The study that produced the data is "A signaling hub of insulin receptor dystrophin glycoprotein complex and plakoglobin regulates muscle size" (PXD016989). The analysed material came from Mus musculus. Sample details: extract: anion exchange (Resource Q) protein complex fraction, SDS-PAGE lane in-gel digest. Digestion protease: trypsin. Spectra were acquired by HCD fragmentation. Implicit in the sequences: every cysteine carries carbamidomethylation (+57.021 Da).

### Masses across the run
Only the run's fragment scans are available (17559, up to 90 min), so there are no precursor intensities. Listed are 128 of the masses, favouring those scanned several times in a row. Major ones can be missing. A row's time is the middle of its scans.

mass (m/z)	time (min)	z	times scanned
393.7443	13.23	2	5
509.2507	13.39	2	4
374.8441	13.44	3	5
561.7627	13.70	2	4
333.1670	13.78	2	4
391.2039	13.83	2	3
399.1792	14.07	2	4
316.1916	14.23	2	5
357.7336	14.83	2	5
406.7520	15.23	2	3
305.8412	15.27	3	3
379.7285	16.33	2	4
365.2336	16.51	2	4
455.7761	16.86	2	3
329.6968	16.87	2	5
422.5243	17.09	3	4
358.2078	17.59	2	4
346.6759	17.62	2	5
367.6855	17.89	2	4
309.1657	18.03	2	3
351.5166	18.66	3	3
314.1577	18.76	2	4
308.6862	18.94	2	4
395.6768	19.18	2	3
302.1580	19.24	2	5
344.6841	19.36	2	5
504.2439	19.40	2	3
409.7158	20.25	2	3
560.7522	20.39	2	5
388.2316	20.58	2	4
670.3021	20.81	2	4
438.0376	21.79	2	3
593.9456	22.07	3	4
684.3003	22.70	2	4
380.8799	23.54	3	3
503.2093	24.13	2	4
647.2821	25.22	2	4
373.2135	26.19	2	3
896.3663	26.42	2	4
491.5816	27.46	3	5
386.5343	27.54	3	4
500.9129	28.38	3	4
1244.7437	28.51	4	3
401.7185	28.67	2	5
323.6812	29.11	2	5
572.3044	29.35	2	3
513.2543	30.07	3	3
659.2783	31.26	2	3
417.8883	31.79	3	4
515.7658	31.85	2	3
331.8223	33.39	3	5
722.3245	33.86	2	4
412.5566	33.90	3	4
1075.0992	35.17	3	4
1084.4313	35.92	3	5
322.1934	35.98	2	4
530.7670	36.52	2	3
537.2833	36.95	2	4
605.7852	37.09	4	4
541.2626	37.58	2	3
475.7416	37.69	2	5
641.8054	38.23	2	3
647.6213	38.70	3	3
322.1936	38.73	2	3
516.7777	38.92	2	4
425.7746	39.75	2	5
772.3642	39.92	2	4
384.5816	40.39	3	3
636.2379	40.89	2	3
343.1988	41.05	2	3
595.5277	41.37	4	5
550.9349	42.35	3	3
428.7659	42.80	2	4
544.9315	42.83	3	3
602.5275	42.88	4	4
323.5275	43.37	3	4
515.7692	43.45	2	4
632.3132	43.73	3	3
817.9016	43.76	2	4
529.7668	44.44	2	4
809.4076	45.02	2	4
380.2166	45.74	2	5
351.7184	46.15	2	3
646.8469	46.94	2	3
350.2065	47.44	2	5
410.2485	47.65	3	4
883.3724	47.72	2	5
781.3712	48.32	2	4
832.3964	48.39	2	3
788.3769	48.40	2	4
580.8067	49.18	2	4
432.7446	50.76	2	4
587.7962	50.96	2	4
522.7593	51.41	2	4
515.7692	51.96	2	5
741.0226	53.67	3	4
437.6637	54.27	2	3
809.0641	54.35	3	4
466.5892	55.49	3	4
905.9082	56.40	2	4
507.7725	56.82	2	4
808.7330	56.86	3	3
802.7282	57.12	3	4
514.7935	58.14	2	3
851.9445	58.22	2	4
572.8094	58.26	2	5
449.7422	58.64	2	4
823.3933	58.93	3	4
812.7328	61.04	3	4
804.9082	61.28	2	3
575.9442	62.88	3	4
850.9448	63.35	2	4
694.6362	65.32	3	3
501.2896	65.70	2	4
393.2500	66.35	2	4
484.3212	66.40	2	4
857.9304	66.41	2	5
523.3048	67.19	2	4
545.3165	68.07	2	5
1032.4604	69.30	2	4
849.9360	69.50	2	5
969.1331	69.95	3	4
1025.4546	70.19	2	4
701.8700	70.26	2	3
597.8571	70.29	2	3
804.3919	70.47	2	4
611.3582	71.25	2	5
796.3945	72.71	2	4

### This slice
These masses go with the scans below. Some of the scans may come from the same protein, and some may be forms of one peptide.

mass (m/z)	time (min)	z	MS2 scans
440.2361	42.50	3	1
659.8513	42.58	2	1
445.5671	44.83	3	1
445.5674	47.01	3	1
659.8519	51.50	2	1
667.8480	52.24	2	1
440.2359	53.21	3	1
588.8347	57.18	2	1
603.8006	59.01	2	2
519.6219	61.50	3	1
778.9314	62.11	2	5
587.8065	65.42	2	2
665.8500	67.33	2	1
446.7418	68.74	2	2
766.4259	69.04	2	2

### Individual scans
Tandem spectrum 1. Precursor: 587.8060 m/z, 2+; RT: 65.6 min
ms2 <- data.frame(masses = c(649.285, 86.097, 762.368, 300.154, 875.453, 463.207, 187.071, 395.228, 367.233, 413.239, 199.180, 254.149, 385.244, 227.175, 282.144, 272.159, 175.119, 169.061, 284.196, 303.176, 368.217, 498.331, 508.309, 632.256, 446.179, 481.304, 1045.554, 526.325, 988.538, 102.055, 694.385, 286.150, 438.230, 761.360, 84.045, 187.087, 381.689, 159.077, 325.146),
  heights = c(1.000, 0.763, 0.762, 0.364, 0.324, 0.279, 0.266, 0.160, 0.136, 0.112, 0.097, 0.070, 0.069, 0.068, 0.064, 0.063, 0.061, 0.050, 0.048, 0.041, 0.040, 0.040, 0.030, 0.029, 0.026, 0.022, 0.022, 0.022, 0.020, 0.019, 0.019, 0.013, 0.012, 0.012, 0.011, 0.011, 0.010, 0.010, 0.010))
Peptide call: EGLLLWCQR
Confidence: firm
Marked peaks: imm. E-H2O 84.045, imm. L/I 86.097, a1 102.055, a2 159.077, b2-H2O 169.061, y1 175.119, b2 187.071, internal-LL-CO 199.180, internal-LL 227.175, a3 272.159, b3-H2O 282.144, internal-GLL 284.196, y2-NH3 286.150, b3 300.154, y2 303.176, y4(2+) 325.146, y5(2+) 381.689, a4 385.244, b4-H2O 395.228, b4 413.239, y6(2+) 438.230, y3-NH3 446.179, y3 463.207, a5 498.331, b5-H2O 508.309, b5 526.325, y4-NH3 632.256, y4 649.285, b6-H2O 694.385, y5 762.368, y6 875.453, y7 988.538, y8 1045.554

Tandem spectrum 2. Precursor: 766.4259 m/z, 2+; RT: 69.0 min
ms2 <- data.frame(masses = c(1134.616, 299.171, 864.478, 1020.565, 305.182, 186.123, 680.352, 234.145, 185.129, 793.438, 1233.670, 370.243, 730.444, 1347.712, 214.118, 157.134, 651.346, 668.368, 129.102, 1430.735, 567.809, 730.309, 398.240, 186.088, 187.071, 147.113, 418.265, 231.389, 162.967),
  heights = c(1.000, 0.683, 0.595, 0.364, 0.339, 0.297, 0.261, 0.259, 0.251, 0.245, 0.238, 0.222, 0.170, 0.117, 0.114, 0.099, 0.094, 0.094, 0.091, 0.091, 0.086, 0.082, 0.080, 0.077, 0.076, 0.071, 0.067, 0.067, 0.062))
Peptide call: IANVNK(fo)ALDFIASK
Confidence: good
Marked peaks: y1-H2O 129.102, y1 147.113, a2 157.134, b2 185.129, internal-AN 186.088, internal-NV-CO 186.123, internal-NV 214.118, y2 234.145, b3 299.171, y3 305.182, a4 370.243, b4 398.240, y4 418.265, y10(2+) 567.809, b6-NH3 651.346, b6 668.368, y6 680.352, y7 793.438, y8 864.478, y9 1020.565, y10 1134.616, y11 1233.670, y12 1347.712

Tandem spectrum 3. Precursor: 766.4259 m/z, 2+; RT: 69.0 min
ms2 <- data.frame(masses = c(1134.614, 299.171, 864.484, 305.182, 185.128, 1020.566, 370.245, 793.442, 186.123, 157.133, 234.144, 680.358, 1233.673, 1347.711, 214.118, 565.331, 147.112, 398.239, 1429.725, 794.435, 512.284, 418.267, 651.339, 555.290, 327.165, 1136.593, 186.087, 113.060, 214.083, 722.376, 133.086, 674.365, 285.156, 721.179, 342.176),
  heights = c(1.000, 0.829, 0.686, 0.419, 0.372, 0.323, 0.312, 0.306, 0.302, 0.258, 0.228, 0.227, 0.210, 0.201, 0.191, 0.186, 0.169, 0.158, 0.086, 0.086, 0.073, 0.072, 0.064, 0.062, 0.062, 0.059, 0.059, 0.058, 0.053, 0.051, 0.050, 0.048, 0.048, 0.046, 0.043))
The same precursor as scan 2 and at about the same time. The peaks in common include that scan's y4, y6, y7, y8, y9, y10, y11 and y12.
Peptide call: IANVNK(fo)ALDFIASK
Confidence: good
Marked peaks: y1 147.112, a2 157.133, b2 185.128, internal-AN 186.087, internal-NV-CO 186.123, internal-NV 214.118, y2 234.144, internal-ANV 285.156, b3 299.171, y3 305.182, internal-NK(fo)A 342.176, a4 370.245, b4 398.239, y4 418.267, b5 512.284, y5 565.331, b6-NH3 651.339, y12(2+) 674.365, y6 680.358, b7-NH3 722.376, y7 793.442, y8 864.484, y9 1020.566, y10 1134.614, y11 1233.673, y12 1347.711

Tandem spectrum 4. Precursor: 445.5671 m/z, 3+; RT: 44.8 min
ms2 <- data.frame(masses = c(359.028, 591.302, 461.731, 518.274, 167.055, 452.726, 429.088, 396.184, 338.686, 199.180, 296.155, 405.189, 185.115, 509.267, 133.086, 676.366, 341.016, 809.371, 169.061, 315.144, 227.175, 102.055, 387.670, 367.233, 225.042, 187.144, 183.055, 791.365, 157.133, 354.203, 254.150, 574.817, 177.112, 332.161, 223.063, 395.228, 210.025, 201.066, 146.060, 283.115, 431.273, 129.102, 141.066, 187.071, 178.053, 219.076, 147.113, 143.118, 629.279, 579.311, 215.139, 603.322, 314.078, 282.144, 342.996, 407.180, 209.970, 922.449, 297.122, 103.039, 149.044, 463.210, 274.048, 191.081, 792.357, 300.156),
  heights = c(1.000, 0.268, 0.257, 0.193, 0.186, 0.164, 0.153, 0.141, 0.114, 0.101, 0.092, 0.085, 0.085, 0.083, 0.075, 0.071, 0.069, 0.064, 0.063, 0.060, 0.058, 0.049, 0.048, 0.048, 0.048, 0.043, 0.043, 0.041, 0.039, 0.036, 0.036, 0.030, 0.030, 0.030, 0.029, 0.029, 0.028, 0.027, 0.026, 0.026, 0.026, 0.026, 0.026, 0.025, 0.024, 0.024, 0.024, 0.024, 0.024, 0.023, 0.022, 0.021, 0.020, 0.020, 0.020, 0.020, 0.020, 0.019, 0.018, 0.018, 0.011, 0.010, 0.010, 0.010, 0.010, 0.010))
Against scan 1, this peptide measures about 160.08 Da heavier. Shared peaks include scan 1's b2 and b3. Shifted by that mass, divided by the ion's charge: that scan's y4 to 809.371 (y5 here), y4(2+) to 405.189 (y5(2+) here), y5 to 922.449 (y6 here), y5(2+) to 461.731 (y6(2+) here), y6(2+) to 518.274 (y7(2+) here).
Peptide call: EGLLLW(diox)CQRK
Confidence: good
Marked peaks: a1 102.055, y1-H2O 129.102, y1 147.113, b2-H2O 169.061, b2 187.071, b3-H2O 282.144, y4(2+) 296.155, b3 300.156, b4-H2O 395.228, y5(2+) 405.189, y3 431.273, y6(2+) 461.731, y7(2+) 518.274, y8(2+) 574.817, y4 591.302, y9(2+) 603.322, y5 809.371, y6 922.449

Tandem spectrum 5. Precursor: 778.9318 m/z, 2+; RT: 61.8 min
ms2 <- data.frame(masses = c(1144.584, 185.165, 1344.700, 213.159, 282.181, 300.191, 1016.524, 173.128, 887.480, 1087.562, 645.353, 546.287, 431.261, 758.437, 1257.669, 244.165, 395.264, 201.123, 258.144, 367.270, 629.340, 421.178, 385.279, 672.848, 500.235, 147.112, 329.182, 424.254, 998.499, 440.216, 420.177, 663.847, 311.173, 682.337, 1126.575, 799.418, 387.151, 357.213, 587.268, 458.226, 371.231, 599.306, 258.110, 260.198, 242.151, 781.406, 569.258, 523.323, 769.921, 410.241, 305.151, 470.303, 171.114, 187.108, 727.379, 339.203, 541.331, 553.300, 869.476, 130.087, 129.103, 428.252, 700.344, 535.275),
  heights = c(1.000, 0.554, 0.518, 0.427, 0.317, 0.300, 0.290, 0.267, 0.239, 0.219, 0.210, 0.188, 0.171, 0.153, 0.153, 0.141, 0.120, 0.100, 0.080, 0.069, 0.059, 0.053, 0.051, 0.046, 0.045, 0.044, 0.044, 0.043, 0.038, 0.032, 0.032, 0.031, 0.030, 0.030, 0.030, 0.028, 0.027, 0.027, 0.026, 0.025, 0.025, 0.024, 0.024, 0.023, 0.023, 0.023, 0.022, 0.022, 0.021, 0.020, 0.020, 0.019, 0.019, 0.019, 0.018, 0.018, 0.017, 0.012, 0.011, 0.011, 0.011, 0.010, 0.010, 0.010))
Peptide call: LVSIGAEEIVDGNLK
Confidence: firm
Marked peaks: y1-H2O 129.103, y1-NH3 130.087, y1 147.112, internal-IG 171.114, internal-SI-CO 173.128, a2 185.165, internal-VS 187.108, internal-SI 201.123, b2 213.159, internal-IGA 242.151, internal-GAE 258.110, internal-SIG 258.144, y2 260.198, b3-H2O 282.181, b3 300.191, internal-SIGA 329.182, y3-NH3 357.213, internal-GAEE 387.151, b4-H2O 395.264, y4 431.261, b6-H2O 523.323, y10-H2O(2+) 535.275, b6 541.331, y5 546.287, y12(2+) 629.340, y6 645.353, y13-H2O(2+) 663.847, y13(2+) 672.848, y7 758.437, prec-H2O(2+) 769.921, b8-H2O 781.406, b8 799.418, y8-H2O 869.476, y8 887.480, y9 1016.524, y10 1087.562, y11-H2O 1126.575, y11 1144.584, y12 1257.669, y13 1344.700

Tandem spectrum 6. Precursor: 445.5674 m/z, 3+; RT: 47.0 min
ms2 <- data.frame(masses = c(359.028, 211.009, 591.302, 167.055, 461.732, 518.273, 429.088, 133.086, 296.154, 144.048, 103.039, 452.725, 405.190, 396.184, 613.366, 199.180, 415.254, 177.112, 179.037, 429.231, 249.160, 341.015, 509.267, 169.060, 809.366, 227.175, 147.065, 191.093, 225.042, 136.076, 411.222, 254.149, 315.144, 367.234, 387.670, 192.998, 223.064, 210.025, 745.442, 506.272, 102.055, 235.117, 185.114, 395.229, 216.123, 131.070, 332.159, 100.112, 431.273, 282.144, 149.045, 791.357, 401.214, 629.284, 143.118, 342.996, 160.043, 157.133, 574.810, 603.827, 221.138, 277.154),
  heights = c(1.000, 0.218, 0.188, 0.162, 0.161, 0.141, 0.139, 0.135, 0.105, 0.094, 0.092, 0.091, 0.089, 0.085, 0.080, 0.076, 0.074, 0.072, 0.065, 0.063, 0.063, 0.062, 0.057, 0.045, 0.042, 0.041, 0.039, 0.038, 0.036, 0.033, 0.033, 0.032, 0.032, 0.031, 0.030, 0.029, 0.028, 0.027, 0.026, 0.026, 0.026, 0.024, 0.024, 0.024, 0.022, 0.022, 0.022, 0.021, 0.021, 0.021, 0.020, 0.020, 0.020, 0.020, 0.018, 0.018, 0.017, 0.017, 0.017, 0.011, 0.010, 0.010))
The same precursor as scan 4, but 2 min later. Recurring here: that scan's y3, y4, y4(2+), y5, y5(2+), y6(2+), y7(2+) and y8(2+).
Peptide call: EGLLLW(diox)CQRK
Confidence: good
Marked peaks: a1 102.055, b2-H2O 169.060, b3-H2O 282.144, y4(2+) 296.154, b4-H2O 395.229, y5(2+) 405.190, y3 431.273, y6(2+) 461.732, y7(2+) 518.273, y8(2+) 574.810, y4 591.302, y5 809.366

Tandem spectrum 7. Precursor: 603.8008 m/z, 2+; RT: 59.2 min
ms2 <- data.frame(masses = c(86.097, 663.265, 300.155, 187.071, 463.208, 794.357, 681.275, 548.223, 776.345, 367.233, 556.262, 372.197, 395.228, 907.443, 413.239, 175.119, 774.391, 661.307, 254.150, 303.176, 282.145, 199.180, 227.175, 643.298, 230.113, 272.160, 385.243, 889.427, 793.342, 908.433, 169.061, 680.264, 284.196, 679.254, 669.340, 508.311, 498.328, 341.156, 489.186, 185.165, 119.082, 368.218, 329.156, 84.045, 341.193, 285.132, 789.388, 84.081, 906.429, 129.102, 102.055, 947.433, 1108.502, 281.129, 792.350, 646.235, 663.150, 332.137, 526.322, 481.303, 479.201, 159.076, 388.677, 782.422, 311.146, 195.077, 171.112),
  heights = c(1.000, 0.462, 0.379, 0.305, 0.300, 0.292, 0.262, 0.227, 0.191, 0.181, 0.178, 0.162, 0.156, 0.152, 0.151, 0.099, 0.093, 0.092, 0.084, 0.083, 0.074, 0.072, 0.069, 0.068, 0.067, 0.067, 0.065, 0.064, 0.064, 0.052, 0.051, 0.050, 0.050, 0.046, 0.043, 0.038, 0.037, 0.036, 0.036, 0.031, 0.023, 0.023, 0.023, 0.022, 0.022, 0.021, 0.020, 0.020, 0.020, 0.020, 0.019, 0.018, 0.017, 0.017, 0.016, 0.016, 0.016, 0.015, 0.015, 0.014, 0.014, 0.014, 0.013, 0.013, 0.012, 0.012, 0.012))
Against scan 1, this peptide measures about 31.99 Da heavier. The peaks in common include that scan's b2, b3, b4, b5, y1, y2 and y3. Moved by the same mass: that scan's y4 to 681.275, y5 to 794.357, y6 to 907.443.
Peptide call: EGLLLW(diox)CQR
Confidence: good
Marked peaks: imm. E-H2O 84.045, imm. L/I 86.097, a1 102.055, a2 159.076, b2-H2O 169.061, internal-GL 171.112, y1 175.119, b2 187.071, internal-LL-CO 199.180, internal-LL 227.175, a3 272.160, b3-H2O 282.145, internal-GLL 284.196, b3 300.155, y2 303.176, a4 385.243, b4-H2O 395.228, b4 413.239, y3 463.208, a5 498.328, b5-H2O 508.311, b5 526.322, y4-H2O 663.265, y4 681.275, y5 794.357, y6 907.443

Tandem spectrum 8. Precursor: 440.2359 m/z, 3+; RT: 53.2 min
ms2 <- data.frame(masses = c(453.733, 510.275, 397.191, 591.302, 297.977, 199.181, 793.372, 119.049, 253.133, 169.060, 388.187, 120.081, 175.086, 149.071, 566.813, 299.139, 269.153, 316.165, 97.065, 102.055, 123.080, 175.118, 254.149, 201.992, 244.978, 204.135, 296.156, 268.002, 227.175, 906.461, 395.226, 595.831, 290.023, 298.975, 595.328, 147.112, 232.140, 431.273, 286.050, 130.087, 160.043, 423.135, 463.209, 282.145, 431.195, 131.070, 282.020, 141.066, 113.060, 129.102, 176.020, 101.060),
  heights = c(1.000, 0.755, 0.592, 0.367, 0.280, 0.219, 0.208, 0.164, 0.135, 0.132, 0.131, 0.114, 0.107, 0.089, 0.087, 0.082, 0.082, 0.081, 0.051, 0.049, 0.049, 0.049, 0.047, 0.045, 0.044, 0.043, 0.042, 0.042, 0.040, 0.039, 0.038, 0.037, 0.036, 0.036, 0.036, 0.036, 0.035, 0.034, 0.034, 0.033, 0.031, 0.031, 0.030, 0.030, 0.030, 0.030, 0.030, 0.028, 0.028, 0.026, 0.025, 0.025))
Compared with scan 4, this peptide measures about 15.99 Da lighter. Recurring here: that scan's y1, y3, y4 and y4(2+). Moved by the same mass, divided by the ion's charge: scan 4's y5 to 793.372, y5(2+) to 397.191, y6 to 906.461, y6(2+) to 453.733, y7(2+) to 510.275.
Peptide call: EGLLLW(ox)CQRK
Confidence: good
Marked peaks: a1 102.055, y1-H2O 129.102, y1-NH3 130.087, y1 147.112, b2-H2O 169.060, internal-LL-CO 199.181, internal-LL 227.175, b3-H2O 282.145, y4(2+) 296.156, internal-LW(ox) 316.165, b4-H2O 395.226, y5(2+) 397.191, y3 431.273, y6(2+) 453.733, y7(2+) 510.275, y8(2+) 566.813, y4 591.302, y9(2+) 595.328, y9(2+) 13C 595.831, y5 793.372, y6 906.461

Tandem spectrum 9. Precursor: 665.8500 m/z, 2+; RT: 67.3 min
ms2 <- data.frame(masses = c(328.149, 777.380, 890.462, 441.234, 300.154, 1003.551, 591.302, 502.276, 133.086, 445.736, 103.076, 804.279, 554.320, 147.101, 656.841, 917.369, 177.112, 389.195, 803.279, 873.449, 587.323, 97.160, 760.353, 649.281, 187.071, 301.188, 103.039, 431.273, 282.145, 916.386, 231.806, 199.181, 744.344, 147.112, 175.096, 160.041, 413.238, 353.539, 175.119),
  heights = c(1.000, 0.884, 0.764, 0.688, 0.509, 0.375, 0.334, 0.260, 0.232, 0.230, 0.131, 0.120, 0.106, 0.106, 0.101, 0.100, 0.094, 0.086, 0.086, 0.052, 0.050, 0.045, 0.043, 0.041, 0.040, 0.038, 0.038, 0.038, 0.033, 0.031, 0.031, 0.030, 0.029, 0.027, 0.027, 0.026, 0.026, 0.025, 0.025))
Compared with scan 4, the neutral mass is about 3.99 Da lighter. Shared peaks include scan 4's y1, y3 and y4.
Peptide call: (fo)-EGLLLWCQRK
Confidence: good
Marked peaks: y1 147.112, a2 187.071, a3 300.154, b3 328.149, y5(2+) 389.195, a4 413.238, y3 431.273, b4 441.234, y6(2+) 445.736, y7(2+) 502.276, b5 554.320, y9(2+) 587.323, y4 591.302, prec-H2O(2+) 656.841, y5-NH3 760.353, y5 777.380, y6-NH3 873.449, y6 890.462, y7 1003.551

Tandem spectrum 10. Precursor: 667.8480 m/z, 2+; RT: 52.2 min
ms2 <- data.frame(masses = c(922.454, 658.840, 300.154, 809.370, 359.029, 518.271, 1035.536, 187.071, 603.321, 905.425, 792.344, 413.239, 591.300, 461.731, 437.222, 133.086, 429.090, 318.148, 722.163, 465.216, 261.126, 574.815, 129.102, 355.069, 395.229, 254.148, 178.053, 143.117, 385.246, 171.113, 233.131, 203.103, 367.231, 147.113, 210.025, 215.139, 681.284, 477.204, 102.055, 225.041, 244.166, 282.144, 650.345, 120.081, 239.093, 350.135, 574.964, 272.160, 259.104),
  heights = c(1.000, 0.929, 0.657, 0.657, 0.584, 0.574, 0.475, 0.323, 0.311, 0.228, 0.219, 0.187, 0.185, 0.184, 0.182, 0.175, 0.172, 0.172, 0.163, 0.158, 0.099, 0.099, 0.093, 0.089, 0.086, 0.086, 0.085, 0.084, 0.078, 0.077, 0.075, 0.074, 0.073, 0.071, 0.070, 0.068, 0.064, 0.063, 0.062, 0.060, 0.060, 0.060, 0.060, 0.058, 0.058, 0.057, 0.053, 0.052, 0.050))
Same neutral mass as scan 6, at another charge, but 5 min later. Shared peaks include scan 6's y4, y5, y6(2+), y7(2+) and y8(2+).
Peptide call: EGLLLW(diox)CQRK
Confidence: good
Marked peaks: a1 102.055, y1-H2O 129.102, internal-GL-CO 143.117, y1 147.113, internal-GL 171.113, b2 187.071, a3 272.160, b3-H2O 282.144, b3 300.154, a4 385.246, b4-H2O 395.229, b4 413.239, y6(2+) 461.731, y7(2+) 518.271, y8(2+) 574.815, y4 591.300, y9(2+) 603.321, prec-H2O(2+) 658.840, y5-NH3 792.344, y5 809.370, y6-NH3 905.425, y6 922.454, y7 1035.536

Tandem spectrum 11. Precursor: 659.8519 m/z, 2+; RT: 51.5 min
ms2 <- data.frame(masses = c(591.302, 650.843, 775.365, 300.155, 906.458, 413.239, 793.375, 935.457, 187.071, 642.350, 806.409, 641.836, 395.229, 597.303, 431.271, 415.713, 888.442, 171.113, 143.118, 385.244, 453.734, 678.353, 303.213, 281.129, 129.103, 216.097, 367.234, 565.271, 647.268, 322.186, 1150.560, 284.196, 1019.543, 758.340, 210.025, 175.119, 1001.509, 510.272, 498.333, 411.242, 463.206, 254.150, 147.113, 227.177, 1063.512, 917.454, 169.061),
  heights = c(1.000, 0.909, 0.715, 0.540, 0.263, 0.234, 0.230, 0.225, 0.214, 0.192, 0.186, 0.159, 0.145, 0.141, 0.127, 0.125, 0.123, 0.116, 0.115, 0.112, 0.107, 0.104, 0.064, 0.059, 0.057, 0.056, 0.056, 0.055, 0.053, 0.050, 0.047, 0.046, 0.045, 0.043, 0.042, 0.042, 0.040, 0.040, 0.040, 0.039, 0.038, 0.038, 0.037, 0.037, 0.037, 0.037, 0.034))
Same neutral mass as scan 8, in a different charge state, but 2 min earlier. Recurring here: that scan's y1, y3, y4, y5, y6, y6(2+) and y7(2+).
Peptide call: EGLLLW(ox)CQRK
Confidence: good
Marked peaks: y1-H2O 129.103, internal-GL-CO 143.118, y1 147.113, b2-H2O 169.061, internal-GL 171.113, b2 187.071, internal-LL 227.177, internal-GLL 284.196, b3 300.155, y2 303.213, a4 385.244, b4-H2O 395.229, b4 413.239, y3 431.271, y6(2+) 453.734, y7(2+) 510.272, y4 591.302, internal-W(ox)CQR 647.268, prec-H2O(2+) 650.843, y5 793.375, y6 906.458, y7 1019.543

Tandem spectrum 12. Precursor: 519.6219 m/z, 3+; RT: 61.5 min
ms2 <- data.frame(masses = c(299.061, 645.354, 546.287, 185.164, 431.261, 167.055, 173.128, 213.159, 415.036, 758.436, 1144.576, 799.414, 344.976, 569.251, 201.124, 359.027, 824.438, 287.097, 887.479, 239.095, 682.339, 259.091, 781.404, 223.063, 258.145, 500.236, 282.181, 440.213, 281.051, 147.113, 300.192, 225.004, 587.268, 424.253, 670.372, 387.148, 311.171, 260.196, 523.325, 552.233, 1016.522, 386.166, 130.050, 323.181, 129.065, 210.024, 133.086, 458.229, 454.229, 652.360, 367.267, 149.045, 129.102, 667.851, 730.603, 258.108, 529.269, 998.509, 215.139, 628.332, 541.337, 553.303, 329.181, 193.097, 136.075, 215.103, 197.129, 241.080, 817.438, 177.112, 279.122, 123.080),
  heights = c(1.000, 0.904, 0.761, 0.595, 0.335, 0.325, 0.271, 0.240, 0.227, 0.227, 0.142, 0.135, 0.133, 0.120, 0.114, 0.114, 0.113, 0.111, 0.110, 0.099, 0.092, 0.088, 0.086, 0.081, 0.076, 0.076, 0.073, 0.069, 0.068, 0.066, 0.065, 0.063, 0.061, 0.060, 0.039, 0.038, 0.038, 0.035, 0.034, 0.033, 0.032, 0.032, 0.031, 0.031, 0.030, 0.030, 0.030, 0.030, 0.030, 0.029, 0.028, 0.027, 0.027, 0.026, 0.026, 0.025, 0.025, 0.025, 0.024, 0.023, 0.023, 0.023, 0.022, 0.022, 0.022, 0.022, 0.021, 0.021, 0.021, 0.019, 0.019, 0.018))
The same neutral mass as scan 5, in a different charge state and at about the same time. Recurring here: scan 5's y2, y4, y5, y6, y7, y8, y9 and y11.
Peptide call: LVSIGAEEIVDGNLK
Confidence: firm
Marked peaks: internal-GA 129.065, y1-H2O 129.102, y1 147.113, internal-SI-CO 173.128, a2 185.164, internal-SI 201.124, b2 213.159, internal-VD 215.103, internal-EE-H2O 241.080, internal-GAE 258.108, internal-SIG 258.145, internal-EE 259.091, y2 260.196, b3-H2O 282.181, internal-DGN 287.097, b3 300.192, y6(2+) 323.181, internal-SIGA 329.181, internal-VDGN 386.166, internal-GAEE 387.148, y4 431.261, b6-H2O 523.325, b6 541.337, y5 546.287, y6-NH3 628.332, y6 645.354, b7-H2O 652.360, b7 670.372, y7 758.436, b8-H2O 781.404, b8 799.414, y8 887.479, y9-H2O 998.509, y9 1016.522, y11 1144.576

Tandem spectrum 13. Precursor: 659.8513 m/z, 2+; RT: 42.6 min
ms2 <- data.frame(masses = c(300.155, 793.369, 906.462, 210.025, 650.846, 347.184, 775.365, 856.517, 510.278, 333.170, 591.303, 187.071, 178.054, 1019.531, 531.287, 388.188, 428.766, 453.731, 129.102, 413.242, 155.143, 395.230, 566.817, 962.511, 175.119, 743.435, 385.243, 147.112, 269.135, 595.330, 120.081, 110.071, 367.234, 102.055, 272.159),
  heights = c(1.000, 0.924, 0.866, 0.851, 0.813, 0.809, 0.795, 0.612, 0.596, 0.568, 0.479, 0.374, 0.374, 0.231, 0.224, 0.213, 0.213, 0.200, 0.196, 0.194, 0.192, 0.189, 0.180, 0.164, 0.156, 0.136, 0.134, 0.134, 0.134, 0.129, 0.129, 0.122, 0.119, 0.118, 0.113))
The same precursor as scan 11, but 9 min earlier. Recurring here: scan 11's b4, y1, y4, y5, y6, y6(2+), y7 and y7(2+).
Peptide call: EGLLLW(ox)CQRK
Confidence: good
Marked peaks: a1 102.055, y1-H2O 129.102, y1 147.112, b2 187.071, a3 272.159, b3 300.155, a4 385.243, b4-H2O 395.230, b4 413.242, y6(2+) 453.731, y7(2+) 510.278, y8(2+) 566.817, y4 591.303, y9(2+) 595.330, prec-H2O(2+) 650.846, y5 793.369, y6 906.462, y7 1019.531

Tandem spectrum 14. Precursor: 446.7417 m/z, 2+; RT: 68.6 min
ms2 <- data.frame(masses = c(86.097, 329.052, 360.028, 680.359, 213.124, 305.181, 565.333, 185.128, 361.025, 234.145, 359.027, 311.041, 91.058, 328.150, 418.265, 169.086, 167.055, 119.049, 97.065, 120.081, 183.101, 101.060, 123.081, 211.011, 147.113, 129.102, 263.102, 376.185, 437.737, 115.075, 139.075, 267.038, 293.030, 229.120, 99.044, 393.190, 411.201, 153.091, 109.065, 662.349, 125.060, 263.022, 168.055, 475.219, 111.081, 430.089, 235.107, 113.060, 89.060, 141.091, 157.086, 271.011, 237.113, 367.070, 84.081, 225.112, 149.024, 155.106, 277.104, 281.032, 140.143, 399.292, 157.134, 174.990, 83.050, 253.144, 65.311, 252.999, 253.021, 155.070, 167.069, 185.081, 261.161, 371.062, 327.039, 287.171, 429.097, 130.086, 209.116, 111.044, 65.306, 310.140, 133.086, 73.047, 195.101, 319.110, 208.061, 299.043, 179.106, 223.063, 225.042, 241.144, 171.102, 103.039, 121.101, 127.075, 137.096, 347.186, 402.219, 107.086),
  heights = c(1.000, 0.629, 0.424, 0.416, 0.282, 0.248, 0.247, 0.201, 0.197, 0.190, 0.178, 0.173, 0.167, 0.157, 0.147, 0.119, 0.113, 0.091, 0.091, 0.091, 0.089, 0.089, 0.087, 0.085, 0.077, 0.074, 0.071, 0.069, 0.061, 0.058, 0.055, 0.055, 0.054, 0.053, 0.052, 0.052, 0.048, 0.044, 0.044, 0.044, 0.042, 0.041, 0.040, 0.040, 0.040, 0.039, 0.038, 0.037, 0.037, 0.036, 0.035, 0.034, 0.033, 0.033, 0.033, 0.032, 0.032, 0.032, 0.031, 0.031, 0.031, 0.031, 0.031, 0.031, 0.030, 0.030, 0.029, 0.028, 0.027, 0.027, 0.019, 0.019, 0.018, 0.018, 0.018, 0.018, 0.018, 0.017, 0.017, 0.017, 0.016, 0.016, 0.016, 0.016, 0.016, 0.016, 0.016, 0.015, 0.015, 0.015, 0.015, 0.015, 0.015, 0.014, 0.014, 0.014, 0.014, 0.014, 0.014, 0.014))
Against scan 2, the neutral mass is about 639.37 Da lighter. Shared peaks include scan 2's y1, y2, y3, y4 and y6.
Peptide call: (fo)-ALDFIASK
Confidence: fair
Marked peaks: imm. K-NH3 84.081, imm. L/I 86.097, imm. F 120.081, y1-H2O 129.102, y1-NH3 130.086, y1 147.113, a2 185.128, b2 213.124, internal-LD 229.120, y2 234.145, internal-DF-CO 235.107, internal-FI 261.161, internal-DF 263.102, y3-H2O 287.171, y3 305.181, b3-H2O 310.140, b3 328.150, internal-LDF 376.185, y4 418.265, prec-H2O(2+) 437.737, b4 475.219, y5 565.333, y6-H2O 662.349, y6 680.359

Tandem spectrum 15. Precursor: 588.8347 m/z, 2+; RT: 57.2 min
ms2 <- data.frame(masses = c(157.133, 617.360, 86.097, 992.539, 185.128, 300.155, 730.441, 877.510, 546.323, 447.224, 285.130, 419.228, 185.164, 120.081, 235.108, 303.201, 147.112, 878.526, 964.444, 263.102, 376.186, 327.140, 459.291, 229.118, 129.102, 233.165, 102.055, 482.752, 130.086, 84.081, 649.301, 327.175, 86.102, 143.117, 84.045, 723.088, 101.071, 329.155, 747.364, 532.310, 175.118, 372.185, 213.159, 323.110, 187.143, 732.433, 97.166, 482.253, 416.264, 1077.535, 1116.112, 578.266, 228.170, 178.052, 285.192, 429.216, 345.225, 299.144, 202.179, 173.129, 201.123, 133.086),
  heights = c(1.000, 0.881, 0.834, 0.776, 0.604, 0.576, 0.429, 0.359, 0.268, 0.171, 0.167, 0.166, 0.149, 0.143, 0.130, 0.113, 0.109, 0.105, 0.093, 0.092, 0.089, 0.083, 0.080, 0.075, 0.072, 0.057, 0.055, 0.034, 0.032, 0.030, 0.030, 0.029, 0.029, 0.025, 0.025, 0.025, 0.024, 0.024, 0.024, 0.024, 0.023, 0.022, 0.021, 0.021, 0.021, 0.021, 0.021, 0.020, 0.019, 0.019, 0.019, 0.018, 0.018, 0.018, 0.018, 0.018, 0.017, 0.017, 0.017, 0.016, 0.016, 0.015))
Peptide call: ALDFIASK(fo)GVK
Confidence: good
Marked peaks: imm. K-NH3 84.081, imm. L/I 86.097, imm. F 120.081, y1-H2O 129.102, y1-NH3 130.086, y1 147.112, a2 157.133, b2 185.128, internal-LD-CO 201.123, y2-H2O 228.170, internal-LD 229.118, internal-DF-CO 235.108, internal-DF 263.102, y3-H2O 285.192, b3 300.155, y3 303.201, internal-ASK(fo)G 372.185, internal-LDF 376.186, a4 419.228, b4-H2O 429.216, b4 447.224, y4 459.291, y5 546.323, y6 617.360, y7 730.441, y8 877.510, y9 992.539

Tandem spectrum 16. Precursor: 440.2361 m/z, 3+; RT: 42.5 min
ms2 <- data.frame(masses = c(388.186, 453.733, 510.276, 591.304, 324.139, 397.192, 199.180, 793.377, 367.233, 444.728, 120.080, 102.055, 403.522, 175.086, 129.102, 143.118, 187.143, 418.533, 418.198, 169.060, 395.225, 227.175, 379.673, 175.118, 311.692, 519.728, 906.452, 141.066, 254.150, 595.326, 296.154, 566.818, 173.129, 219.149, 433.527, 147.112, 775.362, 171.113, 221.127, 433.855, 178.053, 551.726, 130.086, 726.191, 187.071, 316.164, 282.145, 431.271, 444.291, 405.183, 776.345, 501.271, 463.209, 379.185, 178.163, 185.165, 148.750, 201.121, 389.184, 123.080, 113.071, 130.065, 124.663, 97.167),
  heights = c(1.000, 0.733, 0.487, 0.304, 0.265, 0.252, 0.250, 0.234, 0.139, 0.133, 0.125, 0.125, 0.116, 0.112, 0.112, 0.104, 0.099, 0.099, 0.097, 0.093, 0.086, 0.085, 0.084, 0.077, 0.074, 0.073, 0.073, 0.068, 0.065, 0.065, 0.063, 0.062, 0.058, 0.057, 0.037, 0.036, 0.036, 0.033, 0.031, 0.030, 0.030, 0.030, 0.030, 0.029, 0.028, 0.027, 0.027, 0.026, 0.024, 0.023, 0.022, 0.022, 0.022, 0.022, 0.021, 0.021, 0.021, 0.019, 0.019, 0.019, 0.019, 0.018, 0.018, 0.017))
Same precursor as scan 8, but 11 min earlier. The peaks in common include scan 8's y4(2+), y5, y5(2+), y6, y6(2+), y7(2+), y8(2+) and y9(2+).
Peptide call: EGLLLW(ox)CQRK
Confidence: good
Marked peaks: a1 102.055, y1-H2O 129.102, y1-NH3 130.086, internal-GL-CO 143.118, y1 147.112, b2-H2O 169.060, internal-GL 171.113, b2 187.071, internal-LL-CO 199.180, internal-LL 227.175, b3-H2O 282.145, y4(2+) 296.154, internal-LW(ox) 316.164, b4-H2O 395.225, y5(2+) 397.192, y3 431.271, y6(2+) 453.733, y7(2+) 510.276, y8(2+) 566.818, y4 591.304, y9(2+) 595.326, y5-NH3 776.345, y5 793.377, y6 906.452

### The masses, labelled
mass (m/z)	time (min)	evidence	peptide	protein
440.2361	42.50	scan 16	EGLLLW(ox)CQRK	Actn3 (or a close relative)
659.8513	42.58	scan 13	EGLLLW(ox)CQRK	Actn3 (or a close relative)
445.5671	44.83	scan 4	EGLLLW(diox)CQRK	Actn3 (or a close relative)
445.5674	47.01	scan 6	EGLLLW(diox)CQRK	Actn3 (or a close relative)
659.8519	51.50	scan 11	EGLLLW(ox)CQRK	Actn3 (or a close relative)
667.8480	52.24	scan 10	EGLLLW(diox)CQRK	Actn3 (or a close relative)
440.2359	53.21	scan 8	EGLLLW(ox)CQRK	Actn3 (or a close relative)
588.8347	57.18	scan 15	ALDFIASK(fo)GVK	Actn3 (or a close relative)
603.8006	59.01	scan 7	EGLLLW(diox)CQR	Actn3 (or a close relative)
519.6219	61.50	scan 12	LVSIGAEEIVDGNLK	Actn3
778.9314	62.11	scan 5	LVSIGAEEIVDGNLK	Actn3
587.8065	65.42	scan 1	EGLLLWCQR	Actn3 (or a close relative)
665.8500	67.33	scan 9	(fo)-EGLLLWCQRK	Actn3 (or a close relative)
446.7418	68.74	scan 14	(fo)-ALDFIASK (uncertain)	Actn3 (or a close relative), if the peptide is right
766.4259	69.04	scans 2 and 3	IANVNK(fo)ALDFIASK	Actn3

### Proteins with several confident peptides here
- Scans 1, 2, 3, 4, 5, 6, 7, 8, 9, 10, 11, 12, 13, 15 and 16: 5 peptides of Alpha-actinin-3 (Actn3, O88990). These scans cover residues 103-134 and 161-170 of its 900 residues. 3 of the peptides could also come from a close relative. Scan 14 may belong here too.